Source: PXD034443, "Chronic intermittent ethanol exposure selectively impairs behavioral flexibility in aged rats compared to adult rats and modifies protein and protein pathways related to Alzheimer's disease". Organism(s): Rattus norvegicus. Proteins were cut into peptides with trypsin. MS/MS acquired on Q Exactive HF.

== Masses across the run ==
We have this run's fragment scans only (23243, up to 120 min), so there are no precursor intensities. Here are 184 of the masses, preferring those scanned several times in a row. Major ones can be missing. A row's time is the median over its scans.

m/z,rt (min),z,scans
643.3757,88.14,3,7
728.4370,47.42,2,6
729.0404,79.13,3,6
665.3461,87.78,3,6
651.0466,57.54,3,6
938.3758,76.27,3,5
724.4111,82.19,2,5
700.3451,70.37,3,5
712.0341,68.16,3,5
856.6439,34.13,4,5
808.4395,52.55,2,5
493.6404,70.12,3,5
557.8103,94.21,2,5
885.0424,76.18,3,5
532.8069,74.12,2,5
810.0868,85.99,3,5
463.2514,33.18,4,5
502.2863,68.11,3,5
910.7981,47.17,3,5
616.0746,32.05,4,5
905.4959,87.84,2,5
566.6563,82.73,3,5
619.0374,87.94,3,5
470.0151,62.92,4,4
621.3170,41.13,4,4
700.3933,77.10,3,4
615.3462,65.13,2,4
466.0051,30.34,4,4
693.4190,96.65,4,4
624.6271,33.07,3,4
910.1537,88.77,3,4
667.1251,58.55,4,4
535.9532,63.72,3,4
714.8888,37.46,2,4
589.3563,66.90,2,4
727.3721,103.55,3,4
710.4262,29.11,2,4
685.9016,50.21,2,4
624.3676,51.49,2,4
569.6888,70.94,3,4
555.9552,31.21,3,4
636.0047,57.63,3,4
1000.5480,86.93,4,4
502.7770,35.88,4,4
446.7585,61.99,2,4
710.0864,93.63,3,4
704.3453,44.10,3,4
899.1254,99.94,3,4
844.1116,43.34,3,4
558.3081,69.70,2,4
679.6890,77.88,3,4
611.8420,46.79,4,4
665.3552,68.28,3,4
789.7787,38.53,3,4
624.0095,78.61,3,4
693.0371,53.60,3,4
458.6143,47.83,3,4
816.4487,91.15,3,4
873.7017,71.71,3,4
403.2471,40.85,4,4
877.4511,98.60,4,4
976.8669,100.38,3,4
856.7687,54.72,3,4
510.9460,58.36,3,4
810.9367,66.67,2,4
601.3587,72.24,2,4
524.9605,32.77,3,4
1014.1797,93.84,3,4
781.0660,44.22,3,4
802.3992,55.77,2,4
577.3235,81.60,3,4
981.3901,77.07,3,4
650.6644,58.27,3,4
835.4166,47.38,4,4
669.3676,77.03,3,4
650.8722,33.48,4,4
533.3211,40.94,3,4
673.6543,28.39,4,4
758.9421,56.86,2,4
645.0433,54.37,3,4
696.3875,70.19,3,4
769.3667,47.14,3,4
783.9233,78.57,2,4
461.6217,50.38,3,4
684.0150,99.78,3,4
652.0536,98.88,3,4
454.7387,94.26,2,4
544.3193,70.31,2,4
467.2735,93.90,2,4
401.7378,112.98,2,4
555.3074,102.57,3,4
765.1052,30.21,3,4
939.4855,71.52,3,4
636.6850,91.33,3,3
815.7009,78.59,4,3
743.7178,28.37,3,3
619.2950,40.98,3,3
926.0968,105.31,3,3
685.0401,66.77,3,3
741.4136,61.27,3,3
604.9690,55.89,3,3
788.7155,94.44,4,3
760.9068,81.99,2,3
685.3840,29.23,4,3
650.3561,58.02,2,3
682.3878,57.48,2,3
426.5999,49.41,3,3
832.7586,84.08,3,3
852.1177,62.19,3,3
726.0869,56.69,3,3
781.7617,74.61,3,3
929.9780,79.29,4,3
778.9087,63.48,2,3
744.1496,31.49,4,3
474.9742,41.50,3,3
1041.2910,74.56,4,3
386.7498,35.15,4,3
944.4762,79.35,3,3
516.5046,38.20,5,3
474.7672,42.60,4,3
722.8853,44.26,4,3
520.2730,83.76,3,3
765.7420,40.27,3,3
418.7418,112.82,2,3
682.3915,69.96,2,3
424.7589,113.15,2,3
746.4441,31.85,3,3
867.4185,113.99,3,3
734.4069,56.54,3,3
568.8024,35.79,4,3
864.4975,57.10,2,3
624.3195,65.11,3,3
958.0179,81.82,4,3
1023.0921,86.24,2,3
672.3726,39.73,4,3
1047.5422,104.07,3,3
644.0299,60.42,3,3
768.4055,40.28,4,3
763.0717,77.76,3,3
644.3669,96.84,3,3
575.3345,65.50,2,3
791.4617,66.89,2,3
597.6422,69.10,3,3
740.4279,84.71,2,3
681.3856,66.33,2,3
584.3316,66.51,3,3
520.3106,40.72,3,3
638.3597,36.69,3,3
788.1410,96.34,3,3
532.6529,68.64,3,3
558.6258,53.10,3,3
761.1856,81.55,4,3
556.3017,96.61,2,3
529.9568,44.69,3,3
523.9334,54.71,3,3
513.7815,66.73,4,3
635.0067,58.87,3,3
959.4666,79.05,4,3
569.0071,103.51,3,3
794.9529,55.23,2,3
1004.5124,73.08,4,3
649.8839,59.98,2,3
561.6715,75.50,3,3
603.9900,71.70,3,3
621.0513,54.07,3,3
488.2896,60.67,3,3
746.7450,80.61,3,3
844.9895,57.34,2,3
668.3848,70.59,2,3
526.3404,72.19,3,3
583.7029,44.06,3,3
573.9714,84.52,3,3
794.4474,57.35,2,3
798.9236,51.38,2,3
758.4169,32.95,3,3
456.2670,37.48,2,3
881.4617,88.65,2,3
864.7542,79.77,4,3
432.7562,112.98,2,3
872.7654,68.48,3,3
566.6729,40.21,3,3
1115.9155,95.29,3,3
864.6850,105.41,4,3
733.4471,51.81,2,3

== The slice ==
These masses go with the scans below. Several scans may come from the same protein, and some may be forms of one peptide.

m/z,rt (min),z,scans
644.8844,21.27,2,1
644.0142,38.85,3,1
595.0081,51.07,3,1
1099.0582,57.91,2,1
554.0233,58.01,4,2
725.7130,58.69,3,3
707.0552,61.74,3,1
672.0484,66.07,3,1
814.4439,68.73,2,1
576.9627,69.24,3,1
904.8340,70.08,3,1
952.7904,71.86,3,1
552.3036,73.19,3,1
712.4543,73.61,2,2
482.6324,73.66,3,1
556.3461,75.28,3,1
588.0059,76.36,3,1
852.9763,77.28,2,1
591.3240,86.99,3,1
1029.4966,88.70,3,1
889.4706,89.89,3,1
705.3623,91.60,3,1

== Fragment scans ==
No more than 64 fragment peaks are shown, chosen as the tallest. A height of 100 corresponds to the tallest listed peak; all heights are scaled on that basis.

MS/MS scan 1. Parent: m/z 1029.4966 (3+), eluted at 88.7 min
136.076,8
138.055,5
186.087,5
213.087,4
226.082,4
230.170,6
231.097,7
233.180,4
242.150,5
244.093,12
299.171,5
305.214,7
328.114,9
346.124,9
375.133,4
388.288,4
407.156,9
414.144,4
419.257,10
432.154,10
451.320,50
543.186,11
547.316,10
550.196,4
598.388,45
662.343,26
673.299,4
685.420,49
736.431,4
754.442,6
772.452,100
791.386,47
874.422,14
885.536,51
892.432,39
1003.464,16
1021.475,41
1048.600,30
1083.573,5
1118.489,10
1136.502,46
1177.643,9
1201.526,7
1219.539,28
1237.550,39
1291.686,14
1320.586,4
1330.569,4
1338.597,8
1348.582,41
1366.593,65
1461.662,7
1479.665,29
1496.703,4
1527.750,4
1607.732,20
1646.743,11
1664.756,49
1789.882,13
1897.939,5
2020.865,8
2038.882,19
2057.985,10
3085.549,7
Identified fragments: 136.08 imm. Y | 186.09 int QG | 213.09 int ET-H2O | 231.10 int ET | 242.15 int LQ | 244.09 int QD | 299.17 int LQG | 305.21 intact tag | 328.11 int DET-H2O | 346.12 int DET | 375.13 int MNE | 407.16 int NEY | 419.26 b1 | 432.15 int GMNE | 451.32 y1 | 547.32 b2 | 598.39 y2 | 662.34 b3 | 685.42 y3 | 754.44 y4-H2O | 772.45 y4 | 791.39 b4 | 874.42 b5-H2O | 885.54 y5 | 892.43 b5 | 1003.46 b6-H2O | 1021.48 b6 | 1048.60 y6 | 1118.49 b7-H2O | 1136.50 b7 | 1177.64 y7 | 1219.54 b8-H2O | 1237.55 b8 | 1291.69 y8 | 1338.60 a9 | 1348.58 b9-H2O | 1366.59 b9 | 1461.66 b10-H2O | 1479.67 b10 | 1607.73 b11 | 1646.74 b12-H2O | 1664.76 b12 | 2020.87 b15-H2O | 2038.88 b15
Peptide call: [TMTpro]-NQDETEDTELQGMNEYLSSFK[TMTpro]
P(correct): 0.99
Other possibilities: nothing close
Protein: Chromodomain-helicase-DNA-binding protein 4 (Chd4, E9PU01)

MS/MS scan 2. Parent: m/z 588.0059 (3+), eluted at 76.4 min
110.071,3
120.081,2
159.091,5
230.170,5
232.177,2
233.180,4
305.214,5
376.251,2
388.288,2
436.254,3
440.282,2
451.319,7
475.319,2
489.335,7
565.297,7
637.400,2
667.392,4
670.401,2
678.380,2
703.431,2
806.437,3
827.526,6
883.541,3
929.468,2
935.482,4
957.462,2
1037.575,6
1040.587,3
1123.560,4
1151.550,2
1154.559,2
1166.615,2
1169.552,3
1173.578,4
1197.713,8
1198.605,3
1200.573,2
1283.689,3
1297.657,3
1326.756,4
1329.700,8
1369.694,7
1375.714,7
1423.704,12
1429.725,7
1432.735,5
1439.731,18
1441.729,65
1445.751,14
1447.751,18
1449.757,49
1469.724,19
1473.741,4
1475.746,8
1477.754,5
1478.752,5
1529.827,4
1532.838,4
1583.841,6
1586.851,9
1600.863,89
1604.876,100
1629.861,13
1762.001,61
Identified fragments: 305.21 intact tag | 436.25 b1 | 451.32 y1 | 565.30 b2 | 678.38 b3 | 806.44 b4 | 929.47 a5 | 957.46 b5 | 1197.71 y7 | 1198.61 b7 | 1326.76 y8 | 1762.00 parent
Peptide call: [TMTpro]-MELQEIQLK[TMTpro] and a sodium ion in place of a proton (+21.982 Da), position not fixed by the fragments
P(correct): 0.35
Other possibilities: [TMTpro]-MEIQEIQLK[TMTpro] with a sodium ion in place of a proton (+21.982 Da); the site is not settled (0.05)
These differ only by I and L, which have the same mass.
Protein: Tropomyosin alpha-3 chain (Tpm3, Q63610) (or a close relative), if the peptide is right

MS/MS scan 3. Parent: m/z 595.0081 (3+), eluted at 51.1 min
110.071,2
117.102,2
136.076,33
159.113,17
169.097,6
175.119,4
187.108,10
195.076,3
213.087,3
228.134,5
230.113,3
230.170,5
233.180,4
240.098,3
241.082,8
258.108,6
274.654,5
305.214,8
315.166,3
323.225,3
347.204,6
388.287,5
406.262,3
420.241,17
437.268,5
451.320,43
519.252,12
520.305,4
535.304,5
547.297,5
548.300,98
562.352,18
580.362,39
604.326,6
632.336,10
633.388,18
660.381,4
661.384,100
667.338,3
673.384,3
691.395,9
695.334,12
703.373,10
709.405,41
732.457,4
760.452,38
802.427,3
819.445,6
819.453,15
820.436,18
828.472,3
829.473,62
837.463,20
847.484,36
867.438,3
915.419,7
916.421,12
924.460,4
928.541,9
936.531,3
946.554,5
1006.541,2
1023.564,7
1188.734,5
Identified fragments: 159.11 int VS-CO | 169.10 int VS-H2O | 187.11 int VS | 228.13 int VQ | 230.11 int QE-CO | 240.10 int QE-H2O | 258.11 int QE | 305.21 intact tag | 315.17 int SVQ | 420.24 b1 | 451.32 y1 | 520.31 a2 | 548.30 b2 | 562.35 y2-H2O | 580.36 y2 | 633.39 a3 | 661.38 b3 | 673.38 y9-H2O++ | 691.40 y3-H2O | 709.41 y3 | 732.46 a4 | 760.45 b4 | 819.45 y4-H2O | 820.44 y4-NH3 | 829.47 b5-H2O | 837.46 y4 | 847.48 b5 | 928.54 b6-H2O | 936.53 y5 | 946.55 b6 | 1006.54 y6-NH3 | 1023.56 y6
Peptide call: [TMTpro]-DQIVSVQEEK[TMTpro]
P(correct): 0.99
Other possibilities: nothing close
Protein: Shootin-1 (Shtn1, A0MZ67)

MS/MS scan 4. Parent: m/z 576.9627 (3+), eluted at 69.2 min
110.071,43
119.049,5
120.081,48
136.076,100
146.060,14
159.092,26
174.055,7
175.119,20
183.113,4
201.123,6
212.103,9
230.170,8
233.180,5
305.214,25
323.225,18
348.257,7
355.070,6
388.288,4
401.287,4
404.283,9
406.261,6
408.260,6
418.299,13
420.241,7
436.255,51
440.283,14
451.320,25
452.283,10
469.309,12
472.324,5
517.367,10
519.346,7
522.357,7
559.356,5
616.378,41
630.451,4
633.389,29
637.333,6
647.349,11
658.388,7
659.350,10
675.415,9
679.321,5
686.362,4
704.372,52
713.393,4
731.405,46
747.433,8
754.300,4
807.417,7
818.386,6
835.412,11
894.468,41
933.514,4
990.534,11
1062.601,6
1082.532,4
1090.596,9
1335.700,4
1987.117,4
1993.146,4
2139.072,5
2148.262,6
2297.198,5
Identified fragments: 136.08 imm. Y | 175.12 y1 | 212.10 int PN | 305.21 intact tag | 401.29 y3 | 408.26 a1 | 436.26 b1 | 472.32 y4 | 559.36 y5 | 616.38 y6 | 647.35 b3 | 686.36 b4-H2O | 704.37 b4 | 713.39 y7-H2O | 731.41 y7 | 807.42 a5 | 818.39 b5-NH3 | 835.41 b5 | 894.47 y8 | 1082.53 y10
Peptide call: [TMTpro]-MPNGMYDGSALIR
P(correct): 0.99
Other possibilities: nothing close
Protein: Chromodomain-helicase-DNA-binding protein 4 (Chd4, E9PU01)

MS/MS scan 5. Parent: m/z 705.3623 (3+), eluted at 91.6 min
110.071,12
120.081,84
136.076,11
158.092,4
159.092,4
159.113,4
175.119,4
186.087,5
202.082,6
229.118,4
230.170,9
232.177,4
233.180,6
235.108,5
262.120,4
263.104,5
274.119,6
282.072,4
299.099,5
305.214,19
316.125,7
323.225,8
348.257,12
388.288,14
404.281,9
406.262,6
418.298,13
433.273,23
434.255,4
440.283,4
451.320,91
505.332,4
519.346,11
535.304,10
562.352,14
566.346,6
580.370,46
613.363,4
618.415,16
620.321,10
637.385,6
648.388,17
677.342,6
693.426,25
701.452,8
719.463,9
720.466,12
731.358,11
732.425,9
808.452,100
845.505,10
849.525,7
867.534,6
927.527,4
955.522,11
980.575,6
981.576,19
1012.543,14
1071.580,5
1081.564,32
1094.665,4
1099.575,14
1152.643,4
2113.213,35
Identified fragments: 120.08 imm. F | 158.09 int NA-CO | 186.09 int NA | 229.12 int LD | 235.11 int DF-CO | 263.10 int DF | 305.21 intact tag | 433.27 b1 | 451.32 y1 | 562.35 y2-H2O | 693.43 b3 | 731.36 y3 | 808.45 b4 | 927.53 a5 | 955.52 b5 | 1012.54 b6 | 1071.58 a7 | 1081.56 b7-H2O | 1099.58 b7
Peptide call: [TMTpro]-QFLDFGSVNAC[Trioxidation]EK[TMTpro]
P(correct): 0.90
Other possibilities: nothing close
Protein: [Pyruvate dehydrogenase (acetyl-transferring)] kinase isozyme 1, mitochondrial (Pdk1, Q63065)

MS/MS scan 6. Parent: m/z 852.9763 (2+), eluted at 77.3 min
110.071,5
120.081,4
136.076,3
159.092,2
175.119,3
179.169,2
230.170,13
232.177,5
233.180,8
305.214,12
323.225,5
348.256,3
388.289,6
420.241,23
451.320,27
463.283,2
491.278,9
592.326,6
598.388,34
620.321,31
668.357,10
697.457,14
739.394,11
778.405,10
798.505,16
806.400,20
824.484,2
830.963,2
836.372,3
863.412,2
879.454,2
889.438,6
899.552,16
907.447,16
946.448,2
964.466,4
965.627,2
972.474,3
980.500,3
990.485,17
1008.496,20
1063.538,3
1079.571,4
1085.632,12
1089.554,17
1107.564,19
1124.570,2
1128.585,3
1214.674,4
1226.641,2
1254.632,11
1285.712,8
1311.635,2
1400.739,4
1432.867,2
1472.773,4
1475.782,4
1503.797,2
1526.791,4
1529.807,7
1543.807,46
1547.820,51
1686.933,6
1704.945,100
Identified fragments: 120.08 imm. F | 159.09 imm. W | 305.21 intact tag | 420.24 b1 | 451.32 y1 | 463.28 a2 | 491.28 b2 | 592.33 a3 | 598.39 y2 | 620.32 b3 | 697.46 y3 | 778.41 a4 | 798.51 y4 | 806.40 b4 | 879.45 a5 | 889.44 b5-H2O | 899.55 y5 | 907.45 b5 | 980.50 a6 | 990.49 b6-H2O | 1008.50 b6 | 1079.57 a7 | 1085.63 y6 | 1089.55 b7-H2O | 1107.56 b7 | 1214.67 y7 | 1226.64 a8 | 1254.63 b8 | 1285.71 y8 | 1704.95 parent
Peptide call: [TMTpro]-DAEWTTVFK[TMTpro]
P(correct): 0.99
Other possibilities: nothing close
Protein: Splicing regulator ARVCF (Arvcf, B4F7F3)

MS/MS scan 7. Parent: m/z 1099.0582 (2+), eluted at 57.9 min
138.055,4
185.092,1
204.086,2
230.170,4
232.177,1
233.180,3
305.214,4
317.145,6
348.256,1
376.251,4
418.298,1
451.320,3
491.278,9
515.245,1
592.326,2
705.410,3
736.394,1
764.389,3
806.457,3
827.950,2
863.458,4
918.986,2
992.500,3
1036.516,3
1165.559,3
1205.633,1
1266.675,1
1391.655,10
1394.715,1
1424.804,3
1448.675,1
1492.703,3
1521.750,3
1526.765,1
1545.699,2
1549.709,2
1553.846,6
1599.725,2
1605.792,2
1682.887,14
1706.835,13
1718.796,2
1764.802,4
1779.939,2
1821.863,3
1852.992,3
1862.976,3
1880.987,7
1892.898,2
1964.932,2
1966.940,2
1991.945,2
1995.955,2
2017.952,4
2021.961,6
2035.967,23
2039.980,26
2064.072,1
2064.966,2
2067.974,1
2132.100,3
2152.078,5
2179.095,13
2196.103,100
Identified fragments: 305.21 intact tag | 348.26 a1 | 376.25 b1 | 451.32 y1 | 491.28 b2 | 592.33 b3 | 705.41 b4 | 806.46 b5 | 1036.52 b7-H2O | 1165.56 b8-H2O | 1391.66 y8 | 1492.70 y9 | 1599.73 b11 | 1605.79 y10 | 1706.84 y11 | 1821.86 y12
Peptide call: [TMTpro]-ADTLTPEEC[Carbamidomethyl]QQFK[TMTpro] plus a sodium ion in place of a proton (+21.982 Da), site not determined
P(correct): 0.90
Other possibilities: nothing close
Protein: Septin-7 (Septin7, Q9WVC0)

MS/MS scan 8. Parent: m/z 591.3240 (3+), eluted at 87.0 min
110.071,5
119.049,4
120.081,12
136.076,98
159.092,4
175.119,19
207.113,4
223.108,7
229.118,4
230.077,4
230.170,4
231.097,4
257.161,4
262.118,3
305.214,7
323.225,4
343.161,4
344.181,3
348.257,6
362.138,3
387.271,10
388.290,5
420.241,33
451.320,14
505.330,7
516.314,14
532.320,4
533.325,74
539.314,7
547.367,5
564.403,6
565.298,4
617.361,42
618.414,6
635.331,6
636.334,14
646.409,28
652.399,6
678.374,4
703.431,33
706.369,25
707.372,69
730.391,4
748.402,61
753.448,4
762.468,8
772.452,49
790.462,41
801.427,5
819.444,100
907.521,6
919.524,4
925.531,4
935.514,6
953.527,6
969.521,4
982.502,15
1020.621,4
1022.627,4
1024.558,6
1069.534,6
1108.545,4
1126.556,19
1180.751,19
Identified fragments: 136.08 imm. Y | 175.12 y1 | 231.10 int TE | 257.16 y2-NH3 | 305.21 intact tag | 344.18 int TEL | 362.14 int MTE | 387.27 y3 | 420.24 b1 | 505.33 a2 | 516.31 y4 | 533.33 b2 | 617.36 y5 | 618.41 a3 | 646.41 b3 | 703.43 b4 | 730.39 y6-H2O | 748.40 y6 | 762.47 a5 | 772.45 b5-H2O | 790.46 b5 | 801.43 y7-H2O | 819.44 y7 | 925.53 a6 | 935.51 b6-H2O | 953.53 b6 | 982.50 y8 | 1024.56 b7 | 1069.53 y9 | 1108.55 y10-H2O | 1126.56 y10
Peptide call: [TMTpro]-DLIGSYAMTELVR
P(correct): 0.99
Other possibilities: nothing close
Protein: Splicing regulator ARVCF (Arvcf, B4F7F3)

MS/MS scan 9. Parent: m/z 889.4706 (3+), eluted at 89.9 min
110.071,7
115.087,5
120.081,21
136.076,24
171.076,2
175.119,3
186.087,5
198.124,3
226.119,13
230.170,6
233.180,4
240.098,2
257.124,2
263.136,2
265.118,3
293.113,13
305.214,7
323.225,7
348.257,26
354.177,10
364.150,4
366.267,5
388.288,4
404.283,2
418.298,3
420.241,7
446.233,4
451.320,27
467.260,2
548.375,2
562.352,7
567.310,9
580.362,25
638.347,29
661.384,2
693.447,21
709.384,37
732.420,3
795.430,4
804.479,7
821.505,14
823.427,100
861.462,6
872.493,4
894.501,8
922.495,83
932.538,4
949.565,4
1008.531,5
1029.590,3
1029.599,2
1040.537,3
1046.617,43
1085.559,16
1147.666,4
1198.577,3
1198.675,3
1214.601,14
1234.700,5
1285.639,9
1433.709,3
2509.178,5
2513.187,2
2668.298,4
Identified fragments: 120.08 imm. F | 136.08 imm. Y | 186.09 int AN | 198.12 int PQ-CO | 226.12 int PQ | 257.12 int QQ | 265.12 int YE-CO | 293.11 int YE | 305.21 intact tag | 354.18 int PQQ | 364.15 int YEA | 420.24 b1 | 451.32 y1 | 467.26 int PQQL | 562.35 y2-H2O | 567.31 b2 | 580.36 y2 | 638.35 b3 | 693.45 y3 | 709.38 b4 | 795.43 a5 | 804.48 y4-NH3 | 821.51 y4 | 823.43 b5 | 894.50 a6 | 922.50 b6 | 932.54 y5-NH3 | 949.57 y5 | 1029.59 y6-NH3 | 1046.62 y6 | 1085.56 b7 | 1147.67 y7 | 1214.60 b8 | 1234.70 y8 | 1285.64 b9
Peptide call: [TMTpro]-DFAANVYEAFSTPQQLEK[TMTpro]
P(correct): 0.99
Other possibilities: nothing close
Protein: Peroxisomal biogenesis factor 3 (Pex3, Q9JJK4)

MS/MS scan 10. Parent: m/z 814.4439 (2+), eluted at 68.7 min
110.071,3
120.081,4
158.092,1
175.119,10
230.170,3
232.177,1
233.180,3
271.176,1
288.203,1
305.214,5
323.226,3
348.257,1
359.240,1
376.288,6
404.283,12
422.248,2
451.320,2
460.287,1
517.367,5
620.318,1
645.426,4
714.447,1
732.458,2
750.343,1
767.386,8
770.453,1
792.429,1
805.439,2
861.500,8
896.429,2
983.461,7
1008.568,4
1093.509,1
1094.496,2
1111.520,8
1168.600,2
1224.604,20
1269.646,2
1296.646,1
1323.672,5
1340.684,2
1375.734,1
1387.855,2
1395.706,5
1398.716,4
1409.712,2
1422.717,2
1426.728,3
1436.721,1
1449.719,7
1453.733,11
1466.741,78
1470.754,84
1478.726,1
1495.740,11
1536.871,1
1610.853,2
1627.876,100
Identified fragments: 120.08 imm. F | 158.09 y1-NH3 | 175.12 y1 | 271.18 y2-NH3 | 288.20 y2 | 305.21 intact tag | 359.24 y3 | 376.29 a1 | 404.28 b1 | 460.29 y4 | 517.37 b2 | 620.32 y5 | 645.43 b3 | 714.45 b4-H2O | 732.46 b4 | 767.39 y6 | 805.44 parent-H2O++ | 861.50 b5 | 896.43 y7 | 983.46 y8 | 1008.57 b6 | 1093.51 y9-H2O | 1094.50 y9-NH3 | 1111.52 y9 | 1168.60 b7 | 1224.60 y10 | 1269.65 b8 | 1340.68 b9 | 1627.88 parent
Peptide call: [TMTpro]-VLQSEFC[Carbamidomethyl]TAIR
P(correct): 0.99
Other possibilities: nothing close
Protein: Protein lin-7 homolog A (Lin7a, Q9Z250)

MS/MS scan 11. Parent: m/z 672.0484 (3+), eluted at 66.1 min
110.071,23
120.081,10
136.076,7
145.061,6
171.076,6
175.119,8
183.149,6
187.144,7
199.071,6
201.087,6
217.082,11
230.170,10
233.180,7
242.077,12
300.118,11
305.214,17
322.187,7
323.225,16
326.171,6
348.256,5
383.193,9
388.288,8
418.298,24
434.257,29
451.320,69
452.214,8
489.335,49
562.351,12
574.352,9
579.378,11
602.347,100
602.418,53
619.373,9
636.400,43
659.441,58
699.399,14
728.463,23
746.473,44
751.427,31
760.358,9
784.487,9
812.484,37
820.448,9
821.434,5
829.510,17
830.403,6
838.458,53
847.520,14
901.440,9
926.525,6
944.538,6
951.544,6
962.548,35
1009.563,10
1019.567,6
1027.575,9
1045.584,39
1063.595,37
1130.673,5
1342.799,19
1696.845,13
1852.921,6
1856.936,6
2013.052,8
Identified fragments: 145.06 int GS | 199.07 int TD-H2O | 217.08 int TD | 305.21 intact tag | 418.30 b1 | 451.32 y1 | 489.34 b2 | 562.35 y2-NH3 | 579.38 y2 | 602.42 b3 | 619.37 y3-NH3 | 636.40 y3 | 659.44 b4 | 728.46 b5-H2O | 746.47 b5 | 751.43 y4 | 820.45 y5-H2O | 821.43 y5-NH3 | 829.51 b6-H2O | 838.46 y5 | 847.52 b6 | 944.54 b7-H2O | 951.54 y6 | 962.55 b7 | 1045.58 b8-H2O | 1063.60 b8
Peptide call: [TMTpro]-LALGSTDTLSN[Deamidated]GQK[TMTpro]
P(correct): 0.99
Other possibilities: nothing close
Protein: PH and SEC7 domain-containing protein 1 (Psd, Q9ESQ7)

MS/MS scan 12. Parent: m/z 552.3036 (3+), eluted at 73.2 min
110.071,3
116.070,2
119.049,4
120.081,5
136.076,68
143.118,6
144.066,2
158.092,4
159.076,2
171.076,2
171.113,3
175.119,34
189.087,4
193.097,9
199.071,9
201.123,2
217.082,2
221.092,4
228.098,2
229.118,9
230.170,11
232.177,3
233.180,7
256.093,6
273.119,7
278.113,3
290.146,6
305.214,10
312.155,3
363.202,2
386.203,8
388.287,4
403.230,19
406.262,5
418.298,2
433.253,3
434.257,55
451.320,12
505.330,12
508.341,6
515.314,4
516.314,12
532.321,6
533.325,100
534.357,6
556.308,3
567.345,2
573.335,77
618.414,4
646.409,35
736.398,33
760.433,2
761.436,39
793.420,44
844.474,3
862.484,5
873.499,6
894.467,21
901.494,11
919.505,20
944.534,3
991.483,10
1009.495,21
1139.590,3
Identified fragments: 136.08 imm. Y | 143.12 int GI-CO | 158.09 y1-NH3 | 159.08 int TG | 171.11 int GI | 175.12 y1 | 189.09 int DT-CO | 193.10 int GY-CO | 199.07 int DT-H2O | 201.12 int ID-CO | 217.08 int DT | 221.09 int GY | 229.12 int ID | 273.12 y2-NH3 | 278.11 int GYG | 290.15 y2 | 305.21 intact tag | 386.20 y3-NH3 | 403.23 y3 | 406.26 a1 | 434.26 b1 | 505.33 a2 | 515.31 b2-H2O | 516.31 y4 | 533.33 b2 | 556.31 y5-NH3 | 573.34 y5 | 618.41 a3 | 646.41 b3 | 736.40 y6 | 761.44 b4 | 793.42 y7 | 844.47 b5-H2O | 862.48 b5 | 894.47 y8 | 901.49 b6-H2O | 919.51 b6 | 991.48 y9-H2O | 1009.50 y9 | 1139.59 b8
Peptide call: [TMTpro]-EVIDTGYGILDR
P(correct): 0.99
Other possibilities: nothing close
Protein: Protein canopy homolog 3 (Cnpy3, G3V828)

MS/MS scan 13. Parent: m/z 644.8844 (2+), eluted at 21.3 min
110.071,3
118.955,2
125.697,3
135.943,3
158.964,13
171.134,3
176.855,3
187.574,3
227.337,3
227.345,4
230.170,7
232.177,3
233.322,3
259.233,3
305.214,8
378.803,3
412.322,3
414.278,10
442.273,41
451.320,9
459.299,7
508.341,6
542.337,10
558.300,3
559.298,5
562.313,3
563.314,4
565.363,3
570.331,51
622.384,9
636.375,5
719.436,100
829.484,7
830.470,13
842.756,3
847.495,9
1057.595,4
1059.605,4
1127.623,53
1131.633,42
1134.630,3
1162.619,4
Identified fragments: 110.07 imm. H | 305.21 intact tag | 414.28 a1 | 442.27 b1 | 451.32 y1 | 508.34 y2 | 542.34 a2 | 565.36 y3 | 570.33 b2 | 622.38 y4 | 636.38 parent-NH3++ | 719.44 y5 | 830.47 y6-NH3 | 847.50 y6
Peptide call: [TMTpro]-HQPGGGK[TMTpro]
P(correct): 0.99
Other possibilities: nothing close
Protein: Microtubule-associated protein tau (Mapt, P19332)

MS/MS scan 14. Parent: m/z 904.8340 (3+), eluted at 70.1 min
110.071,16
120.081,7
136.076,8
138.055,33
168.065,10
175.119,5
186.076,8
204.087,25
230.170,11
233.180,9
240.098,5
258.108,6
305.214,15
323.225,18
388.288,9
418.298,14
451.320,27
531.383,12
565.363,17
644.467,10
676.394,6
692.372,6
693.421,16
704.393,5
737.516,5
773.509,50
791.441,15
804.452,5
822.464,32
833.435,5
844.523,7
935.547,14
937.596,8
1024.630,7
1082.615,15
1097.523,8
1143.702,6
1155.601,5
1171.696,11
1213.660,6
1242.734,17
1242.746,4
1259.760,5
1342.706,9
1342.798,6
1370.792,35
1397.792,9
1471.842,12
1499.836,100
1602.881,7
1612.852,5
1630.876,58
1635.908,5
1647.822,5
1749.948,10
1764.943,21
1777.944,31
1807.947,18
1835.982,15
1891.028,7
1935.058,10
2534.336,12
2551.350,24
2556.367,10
Identified fragments: 120.08 imm. F | 240.10 int QE-H2O | 258.11 int QE | 305.21 intact tag | 451.32 y1 | 565.36 y2 | 676.39 y3-NH3 | 693.42 y3 | 737.52 b1 | 804.45 y4-H2O | 822.46 y4 | 935.55 y5 | 937.60 b3 | 1024.63 b4 | 1082.62 y6 | 1143.70 a5 | 1171.70 b5 | 1213.66 y7 | 1242.73 b6 | 1342.71 y8 | 1342.80 a7 | 1370.79 b7 | 1471.84 a8 | 1499.84 b8 | 1602.88 a9 | 1612.85 b9-H2O | 1630.88 b9 | 1749.95 a10 | 1777.94 b10 | 1891.03 b11
Peptide call: [TMTpro]-K[TMTpro]AESFAQEMFIEQNK[TMTpro]
P(correct): 0.99
Other possibilities: nothing close
Protein: Shootin-1 (Shtn1, A0MZ67)

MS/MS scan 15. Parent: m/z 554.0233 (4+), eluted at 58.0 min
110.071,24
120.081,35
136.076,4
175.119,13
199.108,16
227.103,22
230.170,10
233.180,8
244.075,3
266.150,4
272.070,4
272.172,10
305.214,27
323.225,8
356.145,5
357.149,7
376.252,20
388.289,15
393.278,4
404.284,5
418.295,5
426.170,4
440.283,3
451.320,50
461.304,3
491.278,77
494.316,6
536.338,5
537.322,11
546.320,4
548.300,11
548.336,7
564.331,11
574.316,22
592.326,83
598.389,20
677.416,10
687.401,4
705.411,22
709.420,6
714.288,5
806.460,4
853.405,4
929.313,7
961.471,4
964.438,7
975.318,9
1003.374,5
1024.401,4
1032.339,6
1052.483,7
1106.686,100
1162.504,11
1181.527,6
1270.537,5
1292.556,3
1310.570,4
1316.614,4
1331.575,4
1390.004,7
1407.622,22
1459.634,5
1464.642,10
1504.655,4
Against scan 7, the neutral mass is about 15.96 Da heavier. Shared peaks include scan 7's b1, b2, b3, b4, b5 and y1. Shifted by that mass: that scan's y8 to 1407.62.
Identified fragments: 120.08 imm. F | 199.11 int TP | 227.10 int PE | 305.21 intact tag | 376.25 b1 | 451.32 y1 | 491.28 b2 | 564.33 a3 | 574.32 b3-H2O | 592.33 b3 | 598.39 y2 | 677.42 a4 | 687.40 b4-H2O | 705.41 b4 | 709.42 y3-NH3 | 806.46 b5 | 1181.53 y6 | 1292.56 y7-H2O | 1310.57 y7 | 1407.62 y8
Peptide call: [TMTpro]-ADTLTPEEC[Carbamidomethyl]QQFK[TMTpro] + a calcium ion in place of two protons (+37.947 Da) (site open)
P(correct): 0.90
Other possibilities: nothing close
Protein: Septin-7 (Septin7, Q9WVC0)

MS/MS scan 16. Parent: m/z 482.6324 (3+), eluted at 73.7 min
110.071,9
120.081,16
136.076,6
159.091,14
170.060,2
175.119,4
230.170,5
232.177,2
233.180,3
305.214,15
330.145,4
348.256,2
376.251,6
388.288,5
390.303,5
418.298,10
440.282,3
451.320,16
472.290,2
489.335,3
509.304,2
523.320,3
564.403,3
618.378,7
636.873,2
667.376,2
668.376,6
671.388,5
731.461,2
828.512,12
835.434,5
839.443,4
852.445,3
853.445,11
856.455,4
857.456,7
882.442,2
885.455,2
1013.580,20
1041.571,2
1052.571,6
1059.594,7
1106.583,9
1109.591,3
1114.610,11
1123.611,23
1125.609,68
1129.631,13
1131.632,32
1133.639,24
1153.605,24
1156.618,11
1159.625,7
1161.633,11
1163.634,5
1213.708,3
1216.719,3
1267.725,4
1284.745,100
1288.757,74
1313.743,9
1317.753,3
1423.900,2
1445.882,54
Identified fragments: 305.21 intact tag | 348.26 a1 | 376.25 b1 | 451.32 y1 | 489.34 b2 | 618.38 b3 | 731.46 b4 | 828.51 y4 | 1445.88 parent
Peptide call: [TMTpro]-AIELLEK[TMTpro], carrying a sodium ion in place of a proton (+21.982 Da) at an undetermined site
P(correct): 0.35
Other possibilities: nothing close
Protein: Protein lin-7 homolog A (Lin7a, Q9Z250) (or a close relative), if the peptide is right

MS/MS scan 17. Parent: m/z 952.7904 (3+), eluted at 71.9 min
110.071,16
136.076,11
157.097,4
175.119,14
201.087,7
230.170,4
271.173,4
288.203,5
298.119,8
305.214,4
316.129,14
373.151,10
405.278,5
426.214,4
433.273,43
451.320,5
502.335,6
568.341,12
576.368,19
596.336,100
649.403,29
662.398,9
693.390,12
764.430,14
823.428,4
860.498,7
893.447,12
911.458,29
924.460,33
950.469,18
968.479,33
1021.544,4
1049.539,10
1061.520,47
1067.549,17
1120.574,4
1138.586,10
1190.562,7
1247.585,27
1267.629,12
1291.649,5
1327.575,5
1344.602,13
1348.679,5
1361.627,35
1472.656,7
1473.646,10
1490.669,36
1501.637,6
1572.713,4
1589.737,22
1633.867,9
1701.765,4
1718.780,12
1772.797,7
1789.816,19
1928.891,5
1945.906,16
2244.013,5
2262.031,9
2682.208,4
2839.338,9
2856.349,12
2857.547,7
Identified fragments: 110.07 imm. H | 136.08 imm. Y | 157.10 int GV | 175.12 y1 | 201.09 int AE | 271.17 y2-NH3 | 288.20 y2 | 305.21 intact tag | 316.13 int PW[Dioxidation] | 373.15 int PW[Dioxidation]G | 405.28 a1 | 433.27 b1 | 502.34 y4 | 568.34 a2 | 596.34 b2 | 649.40 y5 | 693.39 b3 | 764.43 y6 | 893.45 b4-H2O | 911.46 b4 | 924.46 y7 | 950.47 b5-H2O | 968.48 b5 | 1049.54 b6-H2O | 1061.52 y8 | 1067.55 b6 | 1120.57 b7-H2O | 1138.59 b7 | 1190.56 y9 | 1247.59 y10 | 1267.63 b8 | 1344.60 y11-NH3 | 1348.68 b9-H2O | 1361.63 y11 | 1472.66 y12-H2O | 1473.65 y12-NH3 | 1490.67 y12 | 1572.71 y13-NH3 | 1589.74 y13 | 1701.77 y14-NH3 | 1718.78 y14 | 1772.80 y15-NH3 | 1789.82 y15 | 1928.89 y17-NH3 | 1945.91 y17 | 2244.01 y19-NH3 | 2856.35 parent
Peptide call: [TMTpro]-QYPW[Dioxidation]GVAEVENGEHC[Carbamidomethyl]DFTILR
P(correct): 0.90
Other possibilities: nothing close
Protein: Septin-7 (Septin7, Q9WVC0)

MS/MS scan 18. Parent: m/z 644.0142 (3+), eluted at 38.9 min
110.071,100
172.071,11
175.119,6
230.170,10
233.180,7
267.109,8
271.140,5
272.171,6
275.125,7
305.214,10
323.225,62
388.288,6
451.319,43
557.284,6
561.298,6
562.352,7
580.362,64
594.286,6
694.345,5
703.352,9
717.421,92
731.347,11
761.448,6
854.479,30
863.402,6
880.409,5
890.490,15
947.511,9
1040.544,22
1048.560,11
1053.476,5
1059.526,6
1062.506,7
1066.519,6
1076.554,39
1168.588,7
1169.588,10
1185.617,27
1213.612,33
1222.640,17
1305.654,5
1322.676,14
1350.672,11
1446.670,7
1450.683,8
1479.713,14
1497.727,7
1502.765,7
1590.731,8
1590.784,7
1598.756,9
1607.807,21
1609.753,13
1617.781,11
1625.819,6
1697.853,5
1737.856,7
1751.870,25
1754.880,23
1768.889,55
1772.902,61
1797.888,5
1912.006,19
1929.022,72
Identified fragments: 110.07 imm. H | 267.11 int EH | 275.13 int HH | 305.21 intact tag | 451.32 y1 | 562.35 y2-H2O | 580.36 y2 | 717.42 y3 | 761.45 b5 | 854.48 y4 | 890.49 b6 | 947.51 b7 | 1040.54 y6 | 1048.56 a8 | 1059.53 b8-NH3 | 1076.55 b8 | 1169.59 y7 | 1185.62 a9 | 1213.61 b9 | 1322.68 a10 | 1350.67 b10 | 1479.71 b11
Peptide call: [TMTpro]-NGVSVEGEHHEK[TMTpro]
P(correct): 0.99
Other possibilities: nothing close
Protein: Protein lin-7 homolog A (Lin7a, Q9Z250) (or a close relative)

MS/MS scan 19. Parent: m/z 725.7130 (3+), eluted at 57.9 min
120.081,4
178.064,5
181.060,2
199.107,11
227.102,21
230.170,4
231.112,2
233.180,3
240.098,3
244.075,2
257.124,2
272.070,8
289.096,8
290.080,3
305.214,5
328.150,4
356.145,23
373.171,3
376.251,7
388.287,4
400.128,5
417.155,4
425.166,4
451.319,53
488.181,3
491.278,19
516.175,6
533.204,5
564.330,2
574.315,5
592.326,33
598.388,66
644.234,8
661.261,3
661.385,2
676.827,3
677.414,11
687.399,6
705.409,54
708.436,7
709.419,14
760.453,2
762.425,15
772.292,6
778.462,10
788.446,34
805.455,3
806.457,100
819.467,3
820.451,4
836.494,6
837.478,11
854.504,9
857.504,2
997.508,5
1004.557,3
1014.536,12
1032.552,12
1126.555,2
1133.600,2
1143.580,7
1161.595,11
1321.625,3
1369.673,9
Compared with scan 7, the neutral mass is about 21.98 Da lighter. Recurring here: scan 7's b1, b2, b3, b4, b5 and y1. Moved by the same mass: that scan's y8 to 1369.67.
Identified fragments: 120.08 imm. F | 199.11 int TP | 227.10 int PE | 257.12 int QQ | 272.07 int EC[Carbamidomethyl]-H2O | 289.10 int C[Carbamidomethyl]Q | 290.08 int EC[Carbamidomethyl] | 305.21 intact tag | 328.15 int TPE | 356.15 int PEE | 376.25 b1 | 417.16 int C[Carbamidomethyl]QQ | 451.32 y1 | 491.28 b2 | 516.18 int PEEC[Carbamidomethyl] | 564.33 a3 | 574.32 b3-H2O | 592.33 b3 | 598.39 y2 | 644.23 int PEEC[Carbamidomethyl]Q | 676.83 y8-NH3++ | 677.41 a4 | 687.40 b4-H2O | 705.41 b4 | 708.44 y3-H2O | 709.42 y3-NH3 | 772.29 int PEEC[Carbamidomethyl]QQ | 778.46 a5 | 788.45 b5-H2O | 806.46 b5 | 836.49 y4-H2O | 837.48 y4-NH3 | 854.50 y4 | 997.51 y5-NH3 | 1004.56 a7 | 1014.54 y5 | 1032.55 b7 | 1126.56 y6-NH3 | 1133.60 a8 | 1143.58 y6 | 1161.60 b8 | 1321.63 b9 | 1369.67 y8
Peptide call: [TMTpro]-ADTLTPEEC[Carbamidomethyl]QQFK[TMTpro]
P(correct): 0.99
Other possibilities: nothing close
Protein: Septin-7 (Septin7, Q9WVC0)

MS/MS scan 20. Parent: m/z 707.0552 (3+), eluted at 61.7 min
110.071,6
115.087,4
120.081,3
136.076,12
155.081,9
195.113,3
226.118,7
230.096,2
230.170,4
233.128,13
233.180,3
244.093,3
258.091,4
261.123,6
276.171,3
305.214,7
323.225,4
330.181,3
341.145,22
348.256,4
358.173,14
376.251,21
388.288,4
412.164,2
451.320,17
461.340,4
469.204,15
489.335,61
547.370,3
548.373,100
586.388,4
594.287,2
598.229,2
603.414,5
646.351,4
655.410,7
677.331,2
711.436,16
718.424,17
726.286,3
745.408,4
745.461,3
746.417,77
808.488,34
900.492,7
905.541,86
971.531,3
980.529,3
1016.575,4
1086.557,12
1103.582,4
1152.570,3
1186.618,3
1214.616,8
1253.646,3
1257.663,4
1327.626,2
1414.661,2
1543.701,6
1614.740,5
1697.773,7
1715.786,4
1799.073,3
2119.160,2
Identified fragments: 136.08 imm. Y | 155.08 int PG | 195.11 int PP | 226.12 int QP | 230.10 int PC[Carbamidomethyl]-CO | 233.13 int PY-CO | 244.09 int DQ | 258.09 int PC[Carbamidomethyl] | 261.12 int PY | 305.21 intact tag | 341.15 int DQP | 348.26 a1 | 358.17 int PPY | 376.25 b1 | 412.16 int PC[Carbamidomethyl]PG | 451.32 y1 | 461.34 a2 | 469.20 int PGADQ | 489.34 b2 | 548.37 y2 | 586.39 b3 | 598.23 int PC[Carbamidomethyl]PGAD | 711.44 y3 | 718.42 a4 | 746.42 b4 | 808.49 y4 | 900.49 b6 | 905.54 y5 | 971.53 b7 | 1016.58 y6-NH3 | 1086.56 b8 | 1186.62 a9 | 1214.62 b9 | 2119.16 parent
Peptide call: [TMTpro]-ALPC[Carbamidomethyl]PGADQPPYPK[TMTpro]
P(correct): 0.99
Other possibilities: nothing close
Protein: G protein-coupled receptor 123 (Predicted), isoform CRA_b (Gpr123_predicted, A6HXC4)

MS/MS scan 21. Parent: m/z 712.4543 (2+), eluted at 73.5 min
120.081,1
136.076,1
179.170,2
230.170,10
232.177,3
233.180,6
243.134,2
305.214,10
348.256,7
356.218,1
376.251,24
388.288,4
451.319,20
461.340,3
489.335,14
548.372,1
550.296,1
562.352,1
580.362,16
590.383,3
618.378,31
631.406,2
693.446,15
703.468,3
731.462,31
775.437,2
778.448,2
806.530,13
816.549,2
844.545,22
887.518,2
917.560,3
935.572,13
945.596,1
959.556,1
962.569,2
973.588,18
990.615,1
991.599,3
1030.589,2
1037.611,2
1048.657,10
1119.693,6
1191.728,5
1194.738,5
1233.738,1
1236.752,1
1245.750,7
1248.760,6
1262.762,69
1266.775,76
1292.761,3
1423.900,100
Identified fragments: 243.13 int IE | 305.21 intact tag | 348.26 a1 | 356.22 int IEL | 376.25 b1 | 451.32 y1 | 461.34 a2 | 489.34 b2 | 562.35 y2-H2O | 580.36 y2 | 590.38 a3 | 618.38 b3 | 693.45 y3 | 703.47 a4 | 731.46 b4 | 806.53 y4 | 816.55 a5 | 844.55 b5 | 917.56 y5-H2O | 935.57 y5 | 945.60 a6 | 973.59 b6 | 1048.66 y6 | 1423.90 parent
Peptide call: [TMTpro]-AIELLEK[TMTpro]
P(correct): 0.85
Other possibilities: [TMTpro]-ALELLEK[TMTpro] (0.15)
These differ only by I and L, which have the same mass.
Protein: Protein lin-7 homolog A (Lin7a, Q9Z250) (or a close relative)

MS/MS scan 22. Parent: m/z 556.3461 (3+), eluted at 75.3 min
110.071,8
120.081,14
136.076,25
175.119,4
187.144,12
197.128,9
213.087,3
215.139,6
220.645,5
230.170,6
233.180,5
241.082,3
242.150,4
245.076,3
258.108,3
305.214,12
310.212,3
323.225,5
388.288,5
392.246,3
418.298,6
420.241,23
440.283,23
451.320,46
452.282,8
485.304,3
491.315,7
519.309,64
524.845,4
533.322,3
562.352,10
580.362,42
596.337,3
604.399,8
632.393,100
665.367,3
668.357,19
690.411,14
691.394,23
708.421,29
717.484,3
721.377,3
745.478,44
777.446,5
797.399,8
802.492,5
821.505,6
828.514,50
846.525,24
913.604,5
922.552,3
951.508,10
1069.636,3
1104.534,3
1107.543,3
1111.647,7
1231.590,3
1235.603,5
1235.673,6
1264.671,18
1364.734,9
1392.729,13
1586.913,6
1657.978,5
Identified fragments: 187.14 int LT-CO | 197.13 int LT-H2O | 215.14 int LT | 242.15 int LQ | 258.11 int QE | 305.21 intact tag | 392.25 a1 | 420.24 b1 | 451.32 y1 | 491.32 a2 | 519.31 b2 | 562.35 y2-H2O | 580.36 y2 | 604.40 a3 | 632.39 b3 | 690.41 y3-H2O | 691.39 y3-NH3 | 708.42 y3 | 717.48 a4 | 745.48 b4 | 821.51 y4 | 828.51 b5-H2O | 846.53 b5 | 922.55 y5
Peptide call: [TMTpro]-DVILTLQEK[TMTpro]
P(correct): 0.99
Other possibilities: nothing close
Protein: FERM and PDZ domain-containing protein 4 (Frmpd4, A0A8I6ALA6)

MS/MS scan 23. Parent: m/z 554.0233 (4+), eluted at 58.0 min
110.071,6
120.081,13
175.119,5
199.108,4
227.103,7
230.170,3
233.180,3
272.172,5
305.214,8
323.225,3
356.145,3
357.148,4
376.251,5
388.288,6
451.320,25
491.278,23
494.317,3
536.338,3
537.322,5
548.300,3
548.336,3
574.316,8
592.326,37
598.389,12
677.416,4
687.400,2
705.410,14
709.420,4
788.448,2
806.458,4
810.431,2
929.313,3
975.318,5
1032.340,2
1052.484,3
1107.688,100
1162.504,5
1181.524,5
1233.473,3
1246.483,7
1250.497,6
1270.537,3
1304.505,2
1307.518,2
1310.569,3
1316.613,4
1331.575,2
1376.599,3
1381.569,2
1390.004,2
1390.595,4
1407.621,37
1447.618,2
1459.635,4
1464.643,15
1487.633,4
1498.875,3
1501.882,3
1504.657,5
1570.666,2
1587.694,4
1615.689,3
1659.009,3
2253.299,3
Same precursor as scan 15 and at about the same time. The peaks in common include that scan's b3, b4, b5, y1, y2, y6, y7 and y8.
Identified fragments: 120.08 imm. F | 199.11 int TP | 227.10 int PE | 305.21 intact tag | 376.25 b1 | 451.32 y1 | 491.28 b2 | 574.32 b3-H2O | 592.33 b3 | 598.39 y2 | 677.42 a4 | 687.40 b4-H2O | 705.41 b4 | 709.42 y3-NH3 | 788.45 b5-H2O | 806.46 b5 | 1181.52 y6 | 1310.57 y7 | 1390.60 y8-NH3 | 1407.62 y8 | 1459.64 a10 | 1487.63 b10 | 1587.69 a11 | 1615.69 b11
Peptide call: [TMTpro]-ADTLTPEEC[Carbamidomethyl]QQFK[TMTpro] with a calcium ion in place of two protons (+37.947 Da); the site is not settled
P(correct): 0.90
Other possibilities: nothing close
Protein: Septin-7 (Septin7, Q9WVC0)

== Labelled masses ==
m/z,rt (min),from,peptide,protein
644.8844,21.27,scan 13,[TMTpro]-HQPGGGK[TMTpro],Mapt
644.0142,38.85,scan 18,[TMTpro]-NGVSVEGEHHEK[TMTpro],Lin7a (or a close relative)
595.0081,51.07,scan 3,[TMTpro]-DQIVSVQEEK[TMTpro],Shtn1
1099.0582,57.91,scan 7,"[TMTpro]-ADTLTPEEC[Carbamidomethyl]QQFK[TMTpro] plus a sodium ion in place of a proton (+21.982 Da), site not determined",Septin7
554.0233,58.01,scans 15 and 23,[TMTpro]-ADTLTPEEC[Carbamidomethyl]QQFK[TMTpro] with a calcium ion in place of two protons (+37.947 Da); the site is not settled,Septin7
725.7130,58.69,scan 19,[TMTpro]-ADTLTPEEC[Carbamidomethyl]QQFK[TMTpro],Septin7
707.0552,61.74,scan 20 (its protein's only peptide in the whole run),[TMTpro]-ALPC[Carbamidomethyl]PGADQPPYPK[TMTpro],"G protein-coupled receptor 123 (Predicted), isoform CRA_b (A6HXC4) (rests on one peptide)"
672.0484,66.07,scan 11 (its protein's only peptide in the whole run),[TMTpro]-LALGSTDTLSN[Deamidated]GQK[TMTpro],Psd (rests on one peptide)
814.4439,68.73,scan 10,[TMTpro]-VLQSEFC[Carbamidomethyl]TAIR,Lin7a
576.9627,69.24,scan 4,[TMTpro]-MPNGMYDGSALIR,Chd4
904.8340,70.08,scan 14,[TMTpro]-K[TMTpro]AESFAQEMFIEQNK[TMTpro],Shtn1
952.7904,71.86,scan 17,[TMTpro]-QYPW[Dioxidation]GVAEVENGEHC[Carbamidomethyl]DFTILR,Septin7
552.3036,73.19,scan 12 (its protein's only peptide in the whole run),[TMTpro]-EVIDTGYGILDR,Cnpy3 (rests on one peptide)
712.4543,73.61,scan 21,[TMTpro]-AIELLEK[TMTpro],Lin7a (or a close relative)
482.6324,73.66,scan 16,[TMTpro]-AIELLEK[TMTpro] + a sodium ion in place of a proton (+21.982 Da) (site open) (only a guess),"Lin7a (or a close relative), if the peptide is right"
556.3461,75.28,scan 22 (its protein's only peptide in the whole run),[TMTpro]-DVILTLQEK[TMTpro],Frmpd4 (rests on one peptide)
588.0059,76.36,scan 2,"[TMTpro]-MELQEIQLK[TMTpro] and a sodium ion in place of a proton (+21.982 Da), position not fixed by the fragments (only a guess)","Tpm3 (or a close relative), if the peptide is right"
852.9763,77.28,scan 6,[TMTpro]-DAEWTTVFK[TMTpro],Arvcf
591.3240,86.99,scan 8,[TMTpro]-DLIGSYAMTELVR,Arvcf
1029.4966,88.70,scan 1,[TMTpro]-NQDETEDTELQGMNEYLSSFK[TMTpro],Chd4
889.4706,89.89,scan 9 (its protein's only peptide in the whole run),[TMTpro]-DFAANVYEAFSTPQQLEK[TMTpro],Pex3 (rests on one peptide)
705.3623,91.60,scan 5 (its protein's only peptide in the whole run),[TMTpro]-QFLDFGSVNAC[Trioxidation]EK[TMTpro],Pdk1 (rests on one peptide)

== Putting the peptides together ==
- Scans 1 and 4: 2 peptides of Chromodomain-helicase-DNA-binding protein 4 (Chd4, E9PU01). These scans cover residues 1035-1047 and 1261-1281 of its 1928 residues.
- Scans 3 and 14: 2 peptides of Shootin-1 (Shtn1, A0MZ67). These scans cover residues 149-158 and 230-244 of its 633 residues.
- Scans 6 and 8: 2 peptides of Splicing regulator ARVCF (Arvcf, B4F7F3). These scans cover residues 513-521 and 739-751 of its 973 residues.
- Scans 7, 15, 17, 19 and 23: 2 peptides of Septin-7 (Septin7, Q9WVC0). These scans cover residues 195-207 and 265-285 of its 436 residues.
- Scans 10, 18 and 21: 3 peptides of Protein lin-7 homolog A (Lin7a, Q9Z250). These scans cover residues 32-38, 56-66 and 159-170 of its 232 residues. 2 of the peptides could also come from a close relative. Scan 16 may belong here too.